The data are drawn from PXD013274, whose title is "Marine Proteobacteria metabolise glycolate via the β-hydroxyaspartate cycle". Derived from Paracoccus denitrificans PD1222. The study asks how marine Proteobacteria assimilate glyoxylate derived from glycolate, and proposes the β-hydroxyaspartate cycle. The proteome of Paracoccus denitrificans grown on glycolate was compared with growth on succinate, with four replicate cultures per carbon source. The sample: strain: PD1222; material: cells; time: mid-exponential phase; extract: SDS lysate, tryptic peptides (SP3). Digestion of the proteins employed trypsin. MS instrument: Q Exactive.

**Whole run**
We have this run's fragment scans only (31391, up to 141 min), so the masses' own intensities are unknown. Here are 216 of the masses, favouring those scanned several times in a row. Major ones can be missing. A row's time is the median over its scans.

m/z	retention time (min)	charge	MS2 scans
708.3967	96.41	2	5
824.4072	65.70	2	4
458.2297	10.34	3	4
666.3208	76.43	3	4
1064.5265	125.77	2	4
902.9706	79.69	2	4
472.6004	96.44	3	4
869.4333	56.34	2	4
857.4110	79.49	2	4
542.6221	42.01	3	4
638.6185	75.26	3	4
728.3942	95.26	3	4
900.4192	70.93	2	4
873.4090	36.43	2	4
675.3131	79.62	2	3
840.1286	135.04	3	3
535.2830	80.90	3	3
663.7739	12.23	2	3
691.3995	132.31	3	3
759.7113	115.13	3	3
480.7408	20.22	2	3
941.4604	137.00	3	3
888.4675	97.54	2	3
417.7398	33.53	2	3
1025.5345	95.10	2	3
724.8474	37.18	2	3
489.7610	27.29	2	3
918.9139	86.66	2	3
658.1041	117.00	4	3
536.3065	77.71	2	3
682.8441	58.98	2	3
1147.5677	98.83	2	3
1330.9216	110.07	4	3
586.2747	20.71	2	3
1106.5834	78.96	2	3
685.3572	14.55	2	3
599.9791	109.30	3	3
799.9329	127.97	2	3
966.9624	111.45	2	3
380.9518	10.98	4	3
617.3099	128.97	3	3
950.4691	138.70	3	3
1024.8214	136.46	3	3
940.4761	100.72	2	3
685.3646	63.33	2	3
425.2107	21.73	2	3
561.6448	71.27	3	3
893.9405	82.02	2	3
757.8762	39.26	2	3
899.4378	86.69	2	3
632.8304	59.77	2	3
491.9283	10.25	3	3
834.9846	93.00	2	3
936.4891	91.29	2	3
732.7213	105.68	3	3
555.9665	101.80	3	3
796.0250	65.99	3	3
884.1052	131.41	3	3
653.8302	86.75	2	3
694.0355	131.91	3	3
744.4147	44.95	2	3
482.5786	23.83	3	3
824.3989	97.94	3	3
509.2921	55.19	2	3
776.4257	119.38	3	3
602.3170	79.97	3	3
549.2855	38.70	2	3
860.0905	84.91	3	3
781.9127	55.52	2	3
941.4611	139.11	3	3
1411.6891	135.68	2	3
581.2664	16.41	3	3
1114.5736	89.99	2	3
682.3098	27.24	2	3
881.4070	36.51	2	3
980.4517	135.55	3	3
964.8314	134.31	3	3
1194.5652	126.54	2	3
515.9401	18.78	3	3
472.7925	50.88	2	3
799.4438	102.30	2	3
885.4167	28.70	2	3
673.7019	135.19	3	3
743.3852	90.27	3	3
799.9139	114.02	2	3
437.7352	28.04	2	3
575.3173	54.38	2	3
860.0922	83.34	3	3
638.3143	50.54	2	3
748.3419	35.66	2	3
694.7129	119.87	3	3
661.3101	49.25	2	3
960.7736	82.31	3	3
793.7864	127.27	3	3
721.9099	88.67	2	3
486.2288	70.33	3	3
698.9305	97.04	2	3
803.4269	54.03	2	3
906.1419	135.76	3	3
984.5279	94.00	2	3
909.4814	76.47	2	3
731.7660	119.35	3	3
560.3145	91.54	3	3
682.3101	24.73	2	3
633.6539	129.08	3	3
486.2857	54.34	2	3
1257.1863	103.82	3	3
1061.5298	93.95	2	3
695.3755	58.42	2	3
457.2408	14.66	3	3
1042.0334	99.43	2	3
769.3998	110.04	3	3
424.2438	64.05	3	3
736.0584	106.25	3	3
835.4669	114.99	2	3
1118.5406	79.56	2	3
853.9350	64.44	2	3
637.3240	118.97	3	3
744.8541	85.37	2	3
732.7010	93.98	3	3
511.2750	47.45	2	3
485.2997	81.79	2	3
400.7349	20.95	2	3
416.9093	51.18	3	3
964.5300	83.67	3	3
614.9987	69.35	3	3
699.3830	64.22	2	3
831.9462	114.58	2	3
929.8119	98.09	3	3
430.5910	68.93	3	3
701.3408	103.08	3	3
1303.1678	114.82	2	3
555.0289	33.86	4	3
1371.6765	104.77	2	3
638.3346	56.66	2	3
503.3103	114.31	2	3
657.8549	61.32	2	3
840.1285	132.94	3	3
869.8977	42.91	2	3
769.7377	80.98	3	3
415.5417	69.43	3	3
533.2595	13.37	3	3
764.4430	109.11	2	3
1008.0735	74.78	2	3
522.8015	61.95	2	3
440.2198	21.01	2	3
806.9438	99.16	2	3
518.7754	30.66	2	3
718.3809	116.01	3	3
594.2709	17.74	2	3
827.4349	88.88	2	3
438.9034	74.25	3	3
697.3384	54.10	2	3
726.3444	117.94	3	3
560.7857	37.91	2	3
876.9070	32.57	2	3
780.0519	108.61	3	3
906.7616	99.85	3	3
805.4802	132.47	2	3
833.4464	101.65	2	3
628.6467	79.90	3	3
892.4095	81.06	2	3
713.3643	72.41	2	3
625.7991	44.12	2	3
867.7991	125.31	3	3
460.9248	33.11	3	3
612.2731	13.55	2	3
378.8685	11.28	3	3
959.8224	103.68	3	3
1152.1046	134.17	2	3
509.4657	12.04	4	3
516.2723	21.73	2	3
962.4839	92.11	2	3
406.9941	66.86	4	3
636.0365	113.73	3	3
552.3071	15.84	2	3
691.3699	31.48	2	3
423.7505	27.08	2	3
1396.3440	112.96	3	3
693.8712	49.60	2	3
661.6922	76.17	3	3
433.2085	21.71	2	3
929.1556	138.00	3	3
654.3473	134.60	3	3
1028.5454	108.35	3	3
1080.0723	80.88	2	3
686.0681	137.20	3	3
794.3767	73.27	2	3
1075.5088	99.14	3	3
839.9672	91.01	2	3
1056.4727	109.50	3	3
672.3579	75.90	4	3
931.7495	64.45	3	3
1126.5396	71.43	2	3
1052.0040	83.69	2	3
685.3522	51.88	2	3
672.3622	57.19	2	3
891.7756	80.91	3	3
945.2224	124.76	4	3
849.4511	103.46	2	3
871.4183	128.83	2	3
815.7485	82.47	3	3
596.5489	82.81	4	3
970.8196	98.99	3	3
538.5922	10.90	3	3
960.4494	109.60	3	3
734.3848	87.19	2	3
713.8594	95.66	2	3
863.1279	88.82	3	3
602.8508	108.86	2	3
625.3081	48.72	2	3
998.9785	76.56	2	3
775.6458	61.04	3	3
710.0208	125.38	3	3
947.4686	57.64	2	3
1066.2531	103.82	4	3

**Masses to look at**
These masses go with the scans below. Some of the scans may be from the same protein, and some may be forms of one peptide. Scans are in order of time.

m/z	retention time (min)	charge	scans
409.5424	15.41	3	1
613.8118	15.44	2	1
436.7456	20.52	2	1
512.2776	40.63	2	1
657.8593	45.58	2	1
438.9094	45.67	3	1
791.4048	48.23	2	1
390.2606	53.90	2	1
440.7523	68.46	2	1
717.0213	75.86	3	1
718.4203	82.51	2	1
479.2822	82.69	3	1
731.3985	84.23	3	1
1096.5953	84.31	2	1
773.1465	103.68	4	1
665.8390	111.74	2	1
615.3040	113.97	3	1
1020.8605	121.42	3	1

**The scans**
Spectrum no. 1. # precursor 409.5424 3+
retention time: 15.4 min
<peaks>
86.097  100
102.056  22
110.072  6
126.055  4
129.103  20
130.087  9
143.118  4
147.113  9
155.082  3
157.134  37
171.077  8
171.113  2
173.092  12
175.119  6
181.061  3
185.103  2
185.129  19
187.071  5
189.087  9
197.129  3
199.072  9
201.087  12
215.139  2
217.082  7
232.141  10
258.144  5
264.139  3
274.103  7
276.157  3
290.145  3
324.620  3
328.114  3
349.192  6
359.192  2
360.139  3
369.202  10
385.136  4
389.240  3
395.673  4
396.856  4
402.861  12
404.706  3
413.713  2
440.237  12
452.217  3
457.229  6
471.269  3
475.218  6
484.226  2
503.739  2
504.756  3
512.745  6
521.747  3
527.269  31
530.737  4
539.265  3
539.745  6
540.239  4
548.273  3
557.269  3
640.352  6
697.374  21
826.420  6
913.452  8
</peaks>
Interpretation: LAESEGLSAHGR
Chance of being right: 99%
Ion assignments: 86.097 [imm(L/I)], 102.056 [imm(E)], 110.072 [imm(H)], 143.118 [int. GL-CO], 157.134 [a2], 171.113 [int. GL], 173.092 [int. AE-CO], 175.119 [y1], 185.103 [y3 2+], 185.129 [b2], 187.071 [int. EG], 189.087 [int. ES-CO], 199.072 [int. ES-H2O], 201.087 [int. AE], 217.082 [int. ES], 232.141 [y2], 258.144 [int. GLS], 264.139 [y5 2+], 274.103 [int. SEG], 349.192 [y7 2+], 369.202 [y3], 404.706 [y8-H2O 2+], 413.713 [y8 2+], 440.237 [y4], 457.229 [y9 2+], 512.745 [y10-H2O 2+], 521.747 [y10 2+], 527.269 [y5], 557.269 [y11 2+], 640.352 [y6], 697.374 [y7], 826.420 [y8], 913.452 [y9]

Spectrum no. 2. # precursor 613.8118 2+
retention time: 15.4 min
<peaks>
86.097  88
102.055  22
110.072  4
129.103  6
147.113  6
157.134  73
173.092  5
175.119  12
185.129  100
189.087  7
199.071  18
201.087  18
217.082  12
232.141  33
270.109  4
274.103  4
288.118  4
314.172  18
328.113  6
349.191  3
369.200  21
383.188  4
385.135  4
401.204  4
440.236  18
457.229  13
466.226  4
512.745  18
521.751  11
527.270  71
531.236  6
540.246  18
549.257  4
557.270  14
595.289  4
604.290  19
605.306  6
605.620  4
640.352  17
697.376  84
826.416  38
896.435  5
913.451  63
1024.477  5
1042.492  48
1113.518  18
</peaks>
Same neutral mass as scan 1, at another charge and at about the same time. Recurring here: scan 1's y6, y7, y7 2+, y8, y9, y9 2+, y10 2+ and y11 2+.
Interpretation: LAESEGLSAHGR
Chance of being right: 99%
Ion assignments: 86.097 [imm(L/I)], 102.055 [imm(E)], 110.072 [imm(H)], 157.134 [a2], 173.092 [int. AE-CO], 175.119 [y1], 185.129 [b2], 189.087 [int. ES-CO], 199.071 [int. ES-H2O], 201.087 [int. AE], 217.082 [int. ES], 232.141 [y2], 270.109 [int. AES-H2O], 274.103 [int. SEG], 288.118 [int. AES], 314.172 [b3], 349.191 [y7 2+], 369.200 [y3], 401.204 [b4], 440.236 [y4], 457.229 [y9 2+], 512.745 [y10-H2O 2+], 521.751 [y10 2+], 527.270 [y5], 557.270 [y11 2+], 640.352 [y6], 697.376 [y7], 826.416 [y8], 913.451 [y9], 1024.477 [y10-H2O], 1042.492 [y10]

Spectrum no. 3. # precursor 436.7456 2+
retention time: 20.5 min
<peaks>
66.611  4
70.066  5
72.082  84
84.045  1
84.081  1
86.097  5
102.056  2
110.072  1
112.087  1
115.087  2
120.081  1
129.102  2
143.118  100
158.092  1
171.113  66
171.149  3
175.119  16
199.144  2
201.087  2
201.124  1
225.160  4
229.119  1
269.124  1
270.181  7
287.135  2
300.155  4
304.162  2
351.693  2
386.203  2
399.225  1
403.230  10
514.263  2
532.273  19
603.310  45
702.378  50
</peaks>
Interpretation: AVVAEVER
Chance of being right: 99%
Ion assignments: 72.082 [imm(V)], 84.045 [imm(E-H2O)], 102.056 [imm(E)], 112.087 [imm(R-NH3)], 143.118 [a2], 158.092 [y1-NH3], 171.113 [b2], 171.149 [int. VV-CO], 175.119 [y1], 199.144 [int. VV], 201.087 [int. AE], 201.124 [int. EV-CO], 229.119 [int. EV], 270.181 [b3], 287.135 [y2-NH3], 300.155 [int. VAE], 304.162 [y2], 351.693 [y6 2+], 386.203 [y3-NH3], 399.225 [int. VVAE], 403.230 [y3], 514.263 [y4-H2O], 532.273 [y4], 603.310 [y5], 702.378 [y6]

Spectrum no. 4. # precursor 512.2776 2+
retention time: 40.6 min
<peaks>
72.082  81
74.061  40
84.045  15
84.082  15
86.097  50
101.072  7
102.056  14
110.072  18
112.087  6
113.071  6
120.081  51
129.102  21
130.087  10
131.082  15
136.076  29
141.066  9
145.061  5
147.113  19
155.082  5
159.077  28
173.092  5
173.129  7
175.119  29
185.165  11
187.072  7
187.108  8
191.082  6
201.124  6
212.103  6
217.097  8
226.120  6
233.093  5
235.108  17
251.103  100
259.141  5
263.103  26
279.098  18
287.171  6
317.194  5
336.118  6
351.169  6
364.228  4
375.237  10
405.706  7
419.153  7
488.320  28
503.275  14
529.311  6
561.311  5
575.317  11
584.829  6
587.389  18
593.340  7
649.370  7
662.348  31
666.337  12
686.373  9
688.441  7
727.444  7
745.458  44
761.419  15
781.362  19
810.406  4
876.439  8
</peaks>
Interpretation: DYGTVIVTR
Chance of being right: 99%
Ion assignments: 72.082 [imm(V)], 74.061 [imm(T)], 86.097 [imm(L/I)], 112.087 [imm(R-NH3)], 131.082 [int. GT-CO], 136.076 [imm(Y)], 141.066 [int. GT-H2O], 159.077 [int. GT], 173.129 [int. TV-CO], 175.119 [y1], 201.124 [int. TV], 251.103 [a2], 259.141 [y2-NH3], 279.098 [b2], 336.118 [b3], 364.228 [y7-H2O 2+], 375.237 [y3], 419.153 [b4-H2O], 488.320 [y4], 503.275 [precursor-H2O 2+], 587.389 [y5], 688.441 [y6], 727.444 [y7-H2O], 745.458 [y7]

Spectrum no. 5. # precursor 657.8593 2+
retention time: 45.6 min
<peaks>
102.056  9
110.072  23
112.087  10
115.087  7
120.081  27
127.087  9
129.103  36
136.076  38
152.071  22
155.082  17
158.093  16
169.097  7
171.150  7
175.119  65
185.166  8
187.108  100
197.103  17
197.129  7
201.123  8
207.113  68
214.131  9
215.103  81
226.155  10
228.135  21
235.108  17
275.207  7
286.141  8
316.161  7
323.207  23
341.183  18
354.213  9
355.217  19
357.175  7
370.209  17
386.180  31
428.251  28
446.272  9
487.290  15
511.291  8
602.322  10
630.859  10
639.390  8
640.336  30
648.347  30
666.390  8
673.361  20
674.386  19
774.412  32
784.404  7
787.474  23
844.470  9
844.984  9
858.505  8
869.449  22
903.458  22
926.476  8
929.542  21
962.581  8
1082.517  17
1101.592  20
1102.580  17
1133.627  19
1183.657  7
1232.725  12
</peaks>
Interpretation: GRGDAALVELTGR
Chance of being right: 99%
Ion assignments: 102.056 [imm(E)], 112.087 [imm(R-NH3)], 158.093 [y1-NH3], 175.119 [y1], 197.103 [b2-NH3], 214.131 [b2], 316.161 [y3-NH3], 386.180 [b4], 446.272 [y4], 674.386 [y6], 787.474 [y7], 858.505 [y8], 869.449 [b9], 929.542 [y9], 1101.592 [y11]

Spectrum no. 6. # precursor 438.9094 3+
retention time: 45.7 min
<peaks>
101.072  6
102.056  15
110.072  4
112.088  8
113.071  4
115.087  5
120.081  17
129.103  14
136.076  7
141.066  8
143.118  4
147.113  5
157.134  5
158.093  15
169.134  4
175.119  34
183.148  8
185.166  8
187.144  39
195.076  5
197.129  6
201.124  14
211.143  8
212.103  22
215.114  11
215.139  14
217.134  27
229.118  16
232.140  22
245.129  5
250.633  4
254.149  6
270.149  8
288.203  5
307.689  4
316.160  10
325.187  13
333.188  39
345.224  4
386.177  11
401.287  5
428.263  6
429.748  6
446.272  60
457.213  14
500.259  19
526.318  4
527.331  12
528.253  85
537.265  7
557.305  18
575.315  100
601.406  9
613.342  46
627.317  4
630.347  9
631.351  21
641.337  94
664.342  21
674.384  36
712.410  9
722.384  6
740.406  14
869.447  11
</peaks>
Same neutral mass as scan 5, in a different charge state and at about the same time. Shared peaks include scan 5's b4, b9, y1, y4 and y6.
Interpretation: GRGDAALVELTGR
Chance of being right: 99%
Ion assignments: 102.056 [imm(E)], 112.088 [imm(R-NH3)], 158.093 [y1-NH3], 175.119 [y1], 187.144 [int. LT-CO], 197.129 [int. LT-H2O], 201.124 [int. VE-CO], 215.114 [y2-NH3], 215.139 [int. LT], 229.118 [int. VE], 232.140 [y2], 316.160 [y3-NH3], 333.188 [y3], 386.177 [b4], 428.263 [y4-H2O], 446.272 [y4], 457.213 [b5], 500.259 [a6], 528.253 [b6], 557.305 [y5-H2O], 575.315 [y5], 613.342 [a7], 641.337 [b7], 674.384 [y6], 712.410 [a8], 740.406 [b8], 869.447 [b9]

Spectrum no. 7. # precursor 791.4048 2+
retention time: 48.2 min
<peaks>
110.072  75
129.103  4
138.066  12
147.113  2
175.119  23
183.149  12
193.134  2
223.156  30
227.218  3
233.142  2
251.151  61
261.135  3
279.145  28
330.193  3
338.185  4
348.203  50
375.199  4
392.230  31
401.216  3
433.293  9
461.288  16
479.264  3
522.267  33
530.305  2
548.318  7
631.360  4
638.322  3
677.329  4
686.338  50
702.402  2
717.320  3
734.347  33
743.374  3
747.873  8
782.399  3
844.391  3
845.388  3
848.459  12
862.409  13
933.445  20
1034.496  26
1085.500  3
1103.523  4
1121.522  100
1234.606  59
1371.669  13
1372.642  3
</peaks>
Interpretation: PIHLSTAQPDFAER
Chance of being right: 99%
Ion assignments: 110.072 [imm(H)], 175.119 [y1], 183.149 [a2], 193.134 [b2-H2O], 223.156 [int. IH-CO], 251.151 [int. IH], 330.193 [b3-H2O], 338.185 [int. HLS], 348.203 [b3], 375.199 [y3], 433.293 [a4], 461.288 [b4], 522.267 [y4], 530.305 [b5-H2O], 548.318 [b5], 631.360 [b6-H2O], 677.329 [y12-H2O 2+], 686.338 [y12 2+], 717.320 [y6-NH3], 734.347 [y6], 782.399 [precursor-H2O 2+], 844.391 [y7-H2O], 845.388 [y7-NH3], 848.459 [b8], 862.409 [y7], 933.445 [y8], 1034.496 [y9], 1103.523 [y10-H2O], 1121.522 [y10], 1234.606 [y11], 1371.669 [y12]

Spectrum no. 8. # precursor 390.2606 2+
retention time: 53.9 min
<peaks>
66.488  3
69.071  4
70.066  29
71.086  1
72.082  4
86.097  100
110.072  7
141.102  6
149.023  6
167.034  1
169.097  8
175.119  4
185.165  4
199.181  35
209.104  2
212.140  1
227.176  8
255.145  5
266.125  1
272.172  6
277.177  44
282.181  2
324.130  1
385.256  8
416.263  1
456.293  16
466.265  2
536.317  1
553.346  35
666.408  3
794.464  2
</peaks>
Interpretation: ILPALPR
Chance of being right: 99%
Ion assignments: 70.066 [imm(P)], 86.097 [imm(L/I)], 141.102 [int. PA-CO], 169.097 [int. PA], 175.119 [y1], 199.181 [a2], 227.176 [b2], 255.145 [y2-NH3], 272.172 [y2], 277.177 [y5 2+], 282.181 [int. LPA], 385.256 [y3], 456.293 [y4], 536.317 [y5-NH3], 553.346 [y5]

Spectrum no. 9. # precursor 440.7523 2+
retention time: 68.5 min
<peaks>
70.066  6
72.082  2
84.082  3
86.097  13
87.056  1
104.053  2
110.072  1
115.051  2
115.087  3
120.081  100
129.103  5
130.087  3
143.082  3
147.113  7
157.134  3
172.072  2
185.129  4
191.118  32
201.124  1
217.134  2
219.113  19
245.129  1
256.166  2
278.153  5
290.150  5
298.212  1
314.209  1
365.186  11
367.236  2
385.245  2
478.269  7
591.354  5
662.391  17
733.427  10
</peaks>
Interpretation: FAALLSMK
Chance of being right: 99%
Ion assignments: 84.082 [imm(K-NH3)], 86.097 [imm(L/I)], 104.053 [imm(M)], 115.087 [int. AA-CO], 120.081 [imm(F)], 129.103 [y1-H2O], 130.087 [y1-NH3], 143.082 [int. AA], 147.113 [y1], 157.134 [int. AL-CO], 185.129 [int. AL], 191.118 [a2], 201.124 [int. LS], 219.113 [b2], 256.166 [int. AAL], 278.153 [y2], 290.150 [b3], 298.212 [int. ALL], 314.209 [int. LLS], 365.186 [y3], 385.245 [int. ALLS], 478.269 [y4], 591.354 [y5], 662.391 [y6], 733.427 [y7]

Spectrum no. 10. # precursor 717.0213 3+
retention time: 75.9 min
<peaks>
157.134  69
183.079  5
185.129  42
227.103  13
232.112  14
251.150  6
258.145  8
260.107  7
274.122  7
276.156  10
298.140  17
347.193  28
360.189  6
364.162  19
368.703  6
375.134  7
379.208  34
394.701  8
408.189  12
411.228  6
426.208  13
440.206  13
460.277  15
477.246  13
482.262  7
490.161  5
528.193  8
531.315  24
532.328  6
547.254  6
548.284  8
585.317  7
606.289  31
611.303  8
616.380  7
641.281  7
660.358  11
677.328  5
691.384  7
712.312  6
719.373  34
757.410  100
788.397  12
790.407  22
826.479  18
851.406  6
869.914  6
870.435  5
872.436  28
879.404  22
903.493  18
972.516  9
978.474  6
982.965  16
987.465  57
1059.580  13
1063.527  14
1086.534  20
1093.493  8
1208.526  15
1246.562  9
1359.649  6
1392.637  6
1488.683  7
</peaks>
Interpretation: LAPEHLELC[Carbamidomethyl]VDDPEALAEK
Chance of being right: 99%
Ion assignments: 157.134 [a2], 185.129 [b2], 227.103 [int. PE], 232.112 [int. C[Carbamidomethyl]V-CO], 251.150 [int. HL], 258.145 [y2-H2O], 260.107 [int. C[Carbamidomethyl]V], 274.122 [int. LC[Carbamidomethyl]], 276.156 [y2], 298.140 [int. APE], 347.193 [y3], 364.162 [int. PEH], 375.134 [int. C[Carbamidomethyl]VD], 379.208 [y7 2+], 411.228 [b4], 460.277 [y4], 477.246 [int. PEHL], 482.262 [int. PEALA], 490.161 [int. C[Carbamidomethyl]VDD], 531.315 [y5], 548.284 [b5], 606.289 [int. PEHLE], 611.303 [int. PEALAE], 660.358 [y6], 719.373 [int. PEHLEL], 757.410 [y7], 790.407 [b7], 869.914 [y15 2+], 872.436 [y8], 903.493 [b8], 982.965 [y17 2+], 987.465 [y9], 1063.527 [b9], 1086.534 [y10], 1246.562 [y11], 1359.649 [y12], 1392.637 [b12], 1488.683 [y13]

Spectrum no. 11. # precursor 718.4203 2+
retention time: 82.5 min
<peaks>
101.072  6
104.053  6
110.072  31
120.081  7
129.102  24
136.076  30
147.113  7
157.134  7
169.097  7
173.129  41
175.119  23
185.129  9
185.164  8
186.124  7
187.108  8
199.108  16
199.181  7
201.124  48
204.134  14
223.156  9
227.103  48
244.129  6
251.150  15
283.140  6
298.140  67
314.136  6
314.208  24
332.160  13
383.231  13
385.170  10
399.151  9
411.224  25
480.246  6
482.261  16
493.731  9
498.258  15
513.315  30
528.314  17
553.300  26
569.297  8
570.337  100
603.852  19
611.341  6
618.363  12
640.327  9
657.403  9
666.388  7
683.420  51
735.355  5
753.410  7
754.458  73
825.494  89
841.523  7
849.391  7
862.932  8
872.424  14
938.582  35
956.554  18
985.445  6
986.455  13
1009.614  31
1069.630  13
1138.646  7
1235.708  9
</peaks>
Interpretation: LSPEALAAIGPAAVR
Chance of being right: 99%
Ion assignments: 157.134 [int. AL-CO], 169.097 [int. PA], 173.129 [a2], 175.119 [y1], 185.129 [int. AL], 199.108 [int. PE-CO], 201.124 [b2], 227.103 [int. PE], 298.140 [int. PEA], 314.136 [int. SPE], 385.170 [int. SPEA], 411.224 [int. PEAL], 480.246 [b5-H2O], 482.261 [int. PEALA], 498.258 [b5], 513.315 [y5], 553.300 [int. PEALAA], 570.337 [y6], 611.341 [b6], 618.363 [y13 2+], 666.388 [y7-NH3], 683.420 [y7], 753.410 [b8], 754.458 [y8], 825.494 [y9], 938.582 [y10], 1009.614 [y11], 1235.708 [y13]

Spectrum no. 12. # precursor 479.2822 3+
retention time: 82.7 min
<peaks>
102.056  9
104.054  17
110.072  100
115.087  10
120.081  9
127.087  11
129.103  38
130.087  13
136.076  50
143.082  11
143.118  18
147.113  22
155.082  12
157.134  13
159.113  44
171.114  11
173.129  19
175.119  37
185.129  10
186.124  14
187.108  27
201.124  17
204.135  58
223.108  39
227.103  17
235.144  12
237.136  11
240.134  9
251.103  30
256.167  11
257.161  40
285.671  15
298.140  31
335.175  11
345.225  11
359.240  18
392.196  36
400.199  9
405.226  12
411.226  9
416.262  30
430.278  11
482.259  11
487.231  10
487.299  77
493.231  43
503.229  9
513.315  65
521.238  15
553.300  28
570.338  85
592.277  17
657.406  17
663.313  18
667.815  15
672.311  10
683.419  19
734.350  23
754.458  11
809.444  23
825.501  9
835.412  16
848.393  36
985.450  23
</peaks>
The same neutral mass as scan 11, at another charge and at about the same time. The peaks in common include that scan's b2, y1, y5, y6, y7, y8 and y9.
Interpretation: LSPEALAAIGPAAVR
Chance of being right: 99%
Ion assignments: 102.056 [imm(E)], 173.129 [a2], 175.119 [y1], 201.124 [b2], 240.134 [int. PAA], 256.167 [int. ALA], 257.161 [y5 2+], 285.671 [y6 2+], 298.140 [int. PEA], 345.225 [y3], 411.226 [int. PEAL], 416.262 [y4], 482.259 [int. PEALA], 513.315 [y5], 553.300 [int. PEALAA], 570.338 [y6], 683.419 [y7], 754.458 [y8], 825.501 [y9]

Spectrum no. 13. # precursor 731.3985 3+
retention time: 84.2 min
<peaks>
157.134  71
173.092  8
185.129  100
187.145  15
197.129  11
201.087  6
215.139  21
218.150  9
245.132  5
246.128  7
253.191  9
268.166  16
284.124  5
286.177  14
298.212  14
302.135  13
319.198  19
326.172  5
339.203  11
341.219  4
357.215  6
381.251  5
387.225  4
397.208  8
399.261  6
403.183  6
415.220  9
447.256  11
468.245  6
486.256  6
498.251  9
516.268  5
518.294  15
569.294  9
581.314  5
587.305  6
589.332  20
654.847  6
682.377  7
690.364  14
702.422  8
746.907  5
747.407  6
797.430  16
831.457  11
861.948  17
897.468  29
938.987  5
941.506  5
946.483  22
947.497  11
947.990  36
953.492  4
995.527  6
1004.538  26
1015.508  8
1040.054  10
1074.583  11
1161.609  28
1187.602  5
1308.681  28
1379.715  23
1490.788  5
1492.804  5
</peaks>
Interpretation: LALTAETLAFSKDEIAAQTAK
Chance of being right: 99%
Ion assignments: 157.134 [a2], 173.092 [int. TA], 185.129 [b2], 187.145 [int. LT-CO], 197.129 [int. LT-H2O], 201.087 [int. AE], 215.139 [int. LT], 218.150 [y2], 268.166 [int. ALT-H2O], 284.124 [int. TAE-H2O], 286.177 [int. ALT], 298.212 [b3], 302.135 [int. TAE], 319.198 [y3], 357.215 [int. ALTA], 381.251 [b4-H2O], 399.261 [b4], 403.183 [int. TAET], 415.220 [int. LTAE], 447.256 [y4], 486.256 [int. KDEI], 518.294 [y5], 581.314 [y11 2+], 589.332 [y6], 654.847 [y12 2+], 682.377 [b7-H2O], 690.364 [y13 2+], 702.422 [y7], 746.907 [y14 2+], 747.407 [y14 2+ M+1], 797.430 [y15 2+], 831.457 [y8], 861.948 [y16 2+], 897.468 [y17 2+], 938.987 [y18-H2O 2+], 946.483 [y9], 947.990 [y18 2+], 995.527 [y19-H2O 2+], 1004.538 [y19 2+], 1040.054 [y20 2+], 1074.583 [y10], 1161.609 [y11], 1308.681 [y12], 1379.715 [y13], 1490.788 [b14], 1492.804 [y14]

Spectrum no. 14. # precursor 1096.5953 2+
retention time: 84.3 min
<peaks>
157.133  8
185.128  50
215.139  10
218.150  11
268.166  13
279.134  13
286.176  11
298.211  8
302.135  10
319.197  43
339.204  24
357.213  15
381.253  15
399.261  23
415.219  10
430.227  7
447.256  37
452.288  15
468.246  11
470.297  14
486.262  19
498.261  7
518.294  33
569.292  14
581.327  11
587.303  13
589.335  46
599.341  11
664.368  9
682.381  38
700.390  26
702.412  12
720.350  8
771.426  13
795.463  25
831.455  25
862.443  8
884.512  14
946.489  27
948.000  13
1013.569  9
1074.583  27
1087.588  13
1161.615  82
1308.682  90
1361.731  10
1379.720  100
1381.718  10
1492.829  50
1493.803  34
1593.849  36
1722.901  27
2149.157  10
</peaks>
Same neutral mass as scan 13, in a different charge state and at about the same time. The peaks in common include scan 13's y7, y8, y9, y10, y11, y12, y13 and y18 2+.
Interpretation: LALTAETLAFSKDEIAAQTAK
Chance of being right: 99%
Ion assignments: 157.133 [a2], 185.128 [b2], 215.139 [int. LT], 218.150 [y2], 268.166 [int. ALT-H2O], 286.176 [int. ALT], 298.211 [b3], 302.135 [int. TAE], 319.197 [y3], 357.213 [int. ALTA], 381.253 [b4-H2O], 399.261 [b4], 415.219 [int. LTAE], 430.227 [y4-NH3], 447.256 [y4], 452.288 [b5-H2O], 470.297 [b5], 518.294 [y5], 581.327 [b6-H2O], 589.335 [y6], 599.341 [b6], 682.381 [b7-H2O], 700.390 [b7], 702.412 [y7], 795.463 [b8-H2O], 831.455 [y8], 884.512 [b9], 946.489 [y9], 948.000 [y18 2+], 1013.569 [b10-H2O], 1074.583 [y10], 1087.588 [precursor-H2O 2+], 1161.615 [y11], 1308.682 [y12], 1361.731 [b13], 1379.720 [y13], 1593.849 [y15], 1722.901 [y16]

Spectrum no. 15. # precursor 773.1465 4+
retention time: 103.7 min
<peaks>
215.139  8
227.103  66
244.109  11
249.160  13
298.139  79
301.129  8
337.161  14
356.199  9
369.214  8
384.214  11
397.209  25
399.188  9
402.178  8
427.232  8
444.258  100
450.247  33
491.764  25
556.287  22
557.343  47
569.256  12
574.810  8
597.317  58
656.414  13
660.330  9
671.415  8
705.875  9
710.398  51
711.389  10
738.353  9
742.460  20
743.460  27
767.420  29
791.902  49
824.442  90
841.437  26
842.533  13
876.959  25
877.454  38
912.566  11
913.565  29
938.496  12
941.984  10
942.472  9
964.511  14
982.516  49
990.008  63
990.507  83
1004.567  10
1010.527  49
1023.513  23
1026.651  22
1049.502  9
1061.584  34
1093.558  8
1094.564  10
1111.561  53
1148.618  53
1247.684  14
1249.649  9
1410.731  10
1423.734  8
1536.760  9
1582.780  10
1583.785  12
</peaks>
Interpretation: HAGAIFLGGWTPEAVGDYVSGPNHVLPTAR
Chance of being right: 99%
Ion assignments: 227.103 [int. PE], 244.109 [int. GW], 298.139 [int. PEA], 301.129 [int. GGW], 337.161 [b4], 384.214 [b8 2+], 397.209 [int. PEAV], 399.188 [int. TPEA], 402.178 [int. GGWT], 427.232 [y4-NH3], 444.258 [y4], 450.247 [b5], 556.287 [b11 2+], 557.343 [y5], 569.256 [int. PEAVGD], 574.810 [y11 2+], 597.317 [b6], 656.414 [y6], 660.330 [y19 3+], 705.875 [y13 2+], 710.398 [b7], 767.420 [b8], 791.902 [y15 2+], 824.442 [b9], 841.437 [y16 2+], 876.959 [y17 2+], 877.454 [y17 2+ M+1], 990.008 [y19 2+], 990.507 [y19 2+ M+1], 1004.567 [y9], 1010.527 [b10], 1061.584 [y10], 1093.558 [b11-H2O], 1094.564 [b11-H2O M+1], 1111.561 [b11], 1148.618 [y11], 1247.684 [y12], 1410.731 [y13], 1582.780 [y15], 1583.785 [y15 M+1]

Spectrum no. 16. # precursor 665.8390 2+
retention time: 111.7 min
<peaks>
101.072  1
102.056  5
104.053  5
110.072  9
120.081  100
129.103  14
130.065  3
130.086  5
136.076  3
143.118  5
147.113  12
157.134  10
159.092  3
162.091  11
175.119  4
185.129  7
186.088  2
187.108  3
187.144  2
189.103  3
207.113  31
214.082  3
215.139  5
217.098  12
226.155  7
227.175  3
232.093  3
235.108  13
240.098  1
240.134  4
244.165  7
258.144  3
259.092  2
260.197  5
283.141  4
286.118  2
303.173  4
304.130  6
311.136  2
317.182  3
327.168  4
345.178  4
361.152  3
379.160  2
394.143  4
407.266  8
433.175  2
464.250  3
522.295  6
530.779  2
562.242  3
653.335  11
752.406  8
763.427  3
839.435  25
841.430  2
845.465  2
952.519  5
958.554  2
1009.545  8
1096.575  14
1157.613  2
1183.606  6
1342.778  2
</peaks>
Interpretation: FSSGLSVMDFLK
Chance of being right: 99%
Ion assignments: 104.053 [imm(M)], 120.081 [imm(F)], 129.103 [y1-H2O], 130.086 [y1-NH3], 147.113 [y1], 187.108 [int. SV], 207.113 [a2], 214.082 [int. SSG-H2O], 217.098 [b2-H2O], 232.093 [int. SSG], 235.108 [b2], 240.134 [int. SGL-H2O], 258.144 [int. SGL], 260.197 [y2], 304.130 [b3-H2O], 345.178 [int. SSGL], 361.152 [b4-H2O], 379.160 [b4], 394.143 [int. MDF], 407.266 [y3], 433.175 [int. SVMD], 522.295 [y4], 653.335 [y5], 752.406 [y6], 839.435 [y7], 952.519 [y8], 1009.545 [y9], 1096.575 [y10], 1183.606 [y11]

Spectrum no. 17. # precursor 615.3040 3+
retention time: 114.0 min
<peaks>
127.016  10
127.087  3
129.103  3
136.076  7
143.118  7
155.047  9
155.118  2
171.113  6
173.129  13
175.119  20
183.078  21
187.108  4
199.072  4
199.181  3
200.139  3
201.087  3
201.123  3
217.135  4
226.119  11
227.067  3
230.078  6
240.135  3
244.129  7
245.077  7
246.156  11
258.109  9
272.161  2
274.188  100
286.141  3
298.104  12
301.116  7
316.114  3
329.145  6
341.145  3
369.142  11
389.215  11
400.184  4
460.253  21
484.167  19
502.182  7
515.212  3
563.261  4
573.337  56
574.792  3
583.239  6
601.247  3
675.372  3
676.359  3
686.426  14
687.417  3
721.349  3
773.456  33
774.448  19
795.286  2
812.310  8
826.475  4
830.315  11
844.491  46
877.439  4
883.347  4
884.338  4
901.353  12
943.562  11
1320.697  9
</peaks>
Interpretation: EDAADVNDAVASIIADVR
Chance of being right: 99%
Ion assignments: 143.118 [int. AV-CO], 171.113 [int. AV], 173.129 [int. SI-CO], 175.119 [y1], 201.123 [int. SI], 227.067 [b2-H2O], 230.078 [int. ND], 245.077 [b2], 258.109 [int. DAA], 272.161 [int. ASI], 274.188 [y2], 286.141 [int. ADV], 298.104 [b3-H2O], 301.116 [int. NDA], 316.114 [b3], 329.145 [int. DVN], 369.142 [b4-H2O], 389.215 [y3], 400.184 [int. ADVN], 460.253 [y4], 484.167 [b5-H2O], 502.182 [b5], 573.337 [y5], 583.239 [b6-H2O], 601.247 [b6], 686.426 [y6], 773.456 [y7], 812.310 [b8-H2O], 826.475 [y8-H2O], 830.315 [b8], 844.491 [y8], 883.347 [b9-H2O], 884.338 [b9-NH3], 901.353 [b9], 943.562 [y9]

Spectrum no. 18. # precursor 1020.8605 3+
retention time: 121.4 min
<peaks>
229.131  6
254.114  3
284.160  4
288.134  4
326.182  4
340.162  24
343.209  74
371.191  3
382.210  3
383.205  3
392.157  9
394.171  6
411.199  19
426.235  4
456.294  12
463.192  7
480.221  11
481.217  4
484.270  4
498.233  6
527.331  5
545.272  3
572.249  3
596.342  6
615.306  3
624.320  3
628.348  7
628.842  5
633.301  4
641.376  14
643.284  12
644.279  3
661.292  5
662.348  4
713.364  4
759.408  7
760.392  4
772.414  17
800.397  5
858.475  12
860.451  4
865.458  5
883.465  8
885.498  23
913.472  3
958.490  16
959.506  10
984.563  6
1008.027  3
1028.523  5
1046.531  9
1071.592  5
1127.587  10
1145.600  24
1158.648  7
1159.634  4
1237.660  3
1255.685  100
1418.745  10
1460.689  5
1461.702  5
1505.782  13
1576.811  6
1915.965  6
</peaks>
Interpretation: WTPVSAAGLYVPGGQASYPSSVLMNAIPAR
Chance of being right: 99%
Ion assignments: 229.131 [y2-NH3], 284.160 [int. PVS], 288.134 [b2], 326.182 [y3-NH3], 340.162 [int. PGGQ], 343.209 [y3], 371.191 [int. PSSV], 411.199 [int. PGGQA], 426.235 [int. PVSAA], 456.294 [y4], 484.270 [y9-NH3 2+], 498.233 [int. PGGQAS], 527.331 [y5], 624.320 [b6-H2O], 628.348 [y12 2+], 641.376 [y6], 713.364 [b7], 772.414 [y7], 865.458 [b9-H2O], 883.465 [b9], 885.498 [y8], 958.490 [y19 2+], 984.563 [y9], 1008.027 [y20 2+], 1028.523 [b10-H2O], 1046.531 [b10], 1071.592 [y10], 1127.587 [b11-H2O], 1145.600 [b11], 1237.660 [y12-H2O], 1255.685 [y12], 1418.745 [y13], 1505.782 [y14], 1576.811 [y15], 1915.965 [y19]

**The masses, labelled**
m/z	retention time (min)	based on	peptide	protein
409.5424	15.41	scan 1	LAESEGLSAHGR	hisD
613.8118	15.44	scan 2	LAESEGLSAHGR	hisD
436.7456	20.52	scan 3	AVVAEVER	hisD
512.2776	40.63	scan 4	DYGTVIVTR	hisD
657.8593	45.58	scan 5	GRGDAALVELTGR	hisD
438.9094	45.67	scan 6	GRGDAALVELTGR	hisD
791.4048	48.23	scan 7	PIHLSTAQPDFAER	hisD
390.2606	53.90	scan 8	ILPALPR	hisD
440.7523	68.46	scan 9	FAALLSMK	hisD
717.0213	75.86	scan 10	LAPEHLELC[Carbamidomethyl]VDDPEALAEK	hisD
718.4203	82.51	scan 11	LSPEALAAIGPAAVR	hisD
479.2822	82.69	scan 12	LSPEALAAIGPAAVR	hisD
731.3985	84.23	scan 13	LALTAETLAFSKDEIAAQTAK	hisD
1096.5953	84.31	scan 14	LALTAETLAFSKDEIAAQTAK	hisD
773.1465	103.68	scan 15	HAGAIFLGGWTPEAVGDYVSGPNHVLPTAR	hisD
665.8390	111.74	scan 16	FSSGLSVMDFLK	hisD
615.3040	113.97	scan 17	EDAADVNDAVASIIADVR	hisD
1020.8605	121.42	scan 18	WTPVSAAGLYVPGGQASYPSSVLMNAIPAR	hisD

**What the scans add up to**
- Scans 1, 2, 3, 4, 5, 6, 7, 8, 9, 10, 11, 12, 13, 14, 15, 16, 17 and 18: 14 peptides of Histidinol dehydrogenase (hisD, A1B3F7). These scans cover residues 2-23, 25-55, 59-79, 121-150, 280-294, 304-312, 324-342, 345-374, 378-389 and 396-422 of its 436 residues.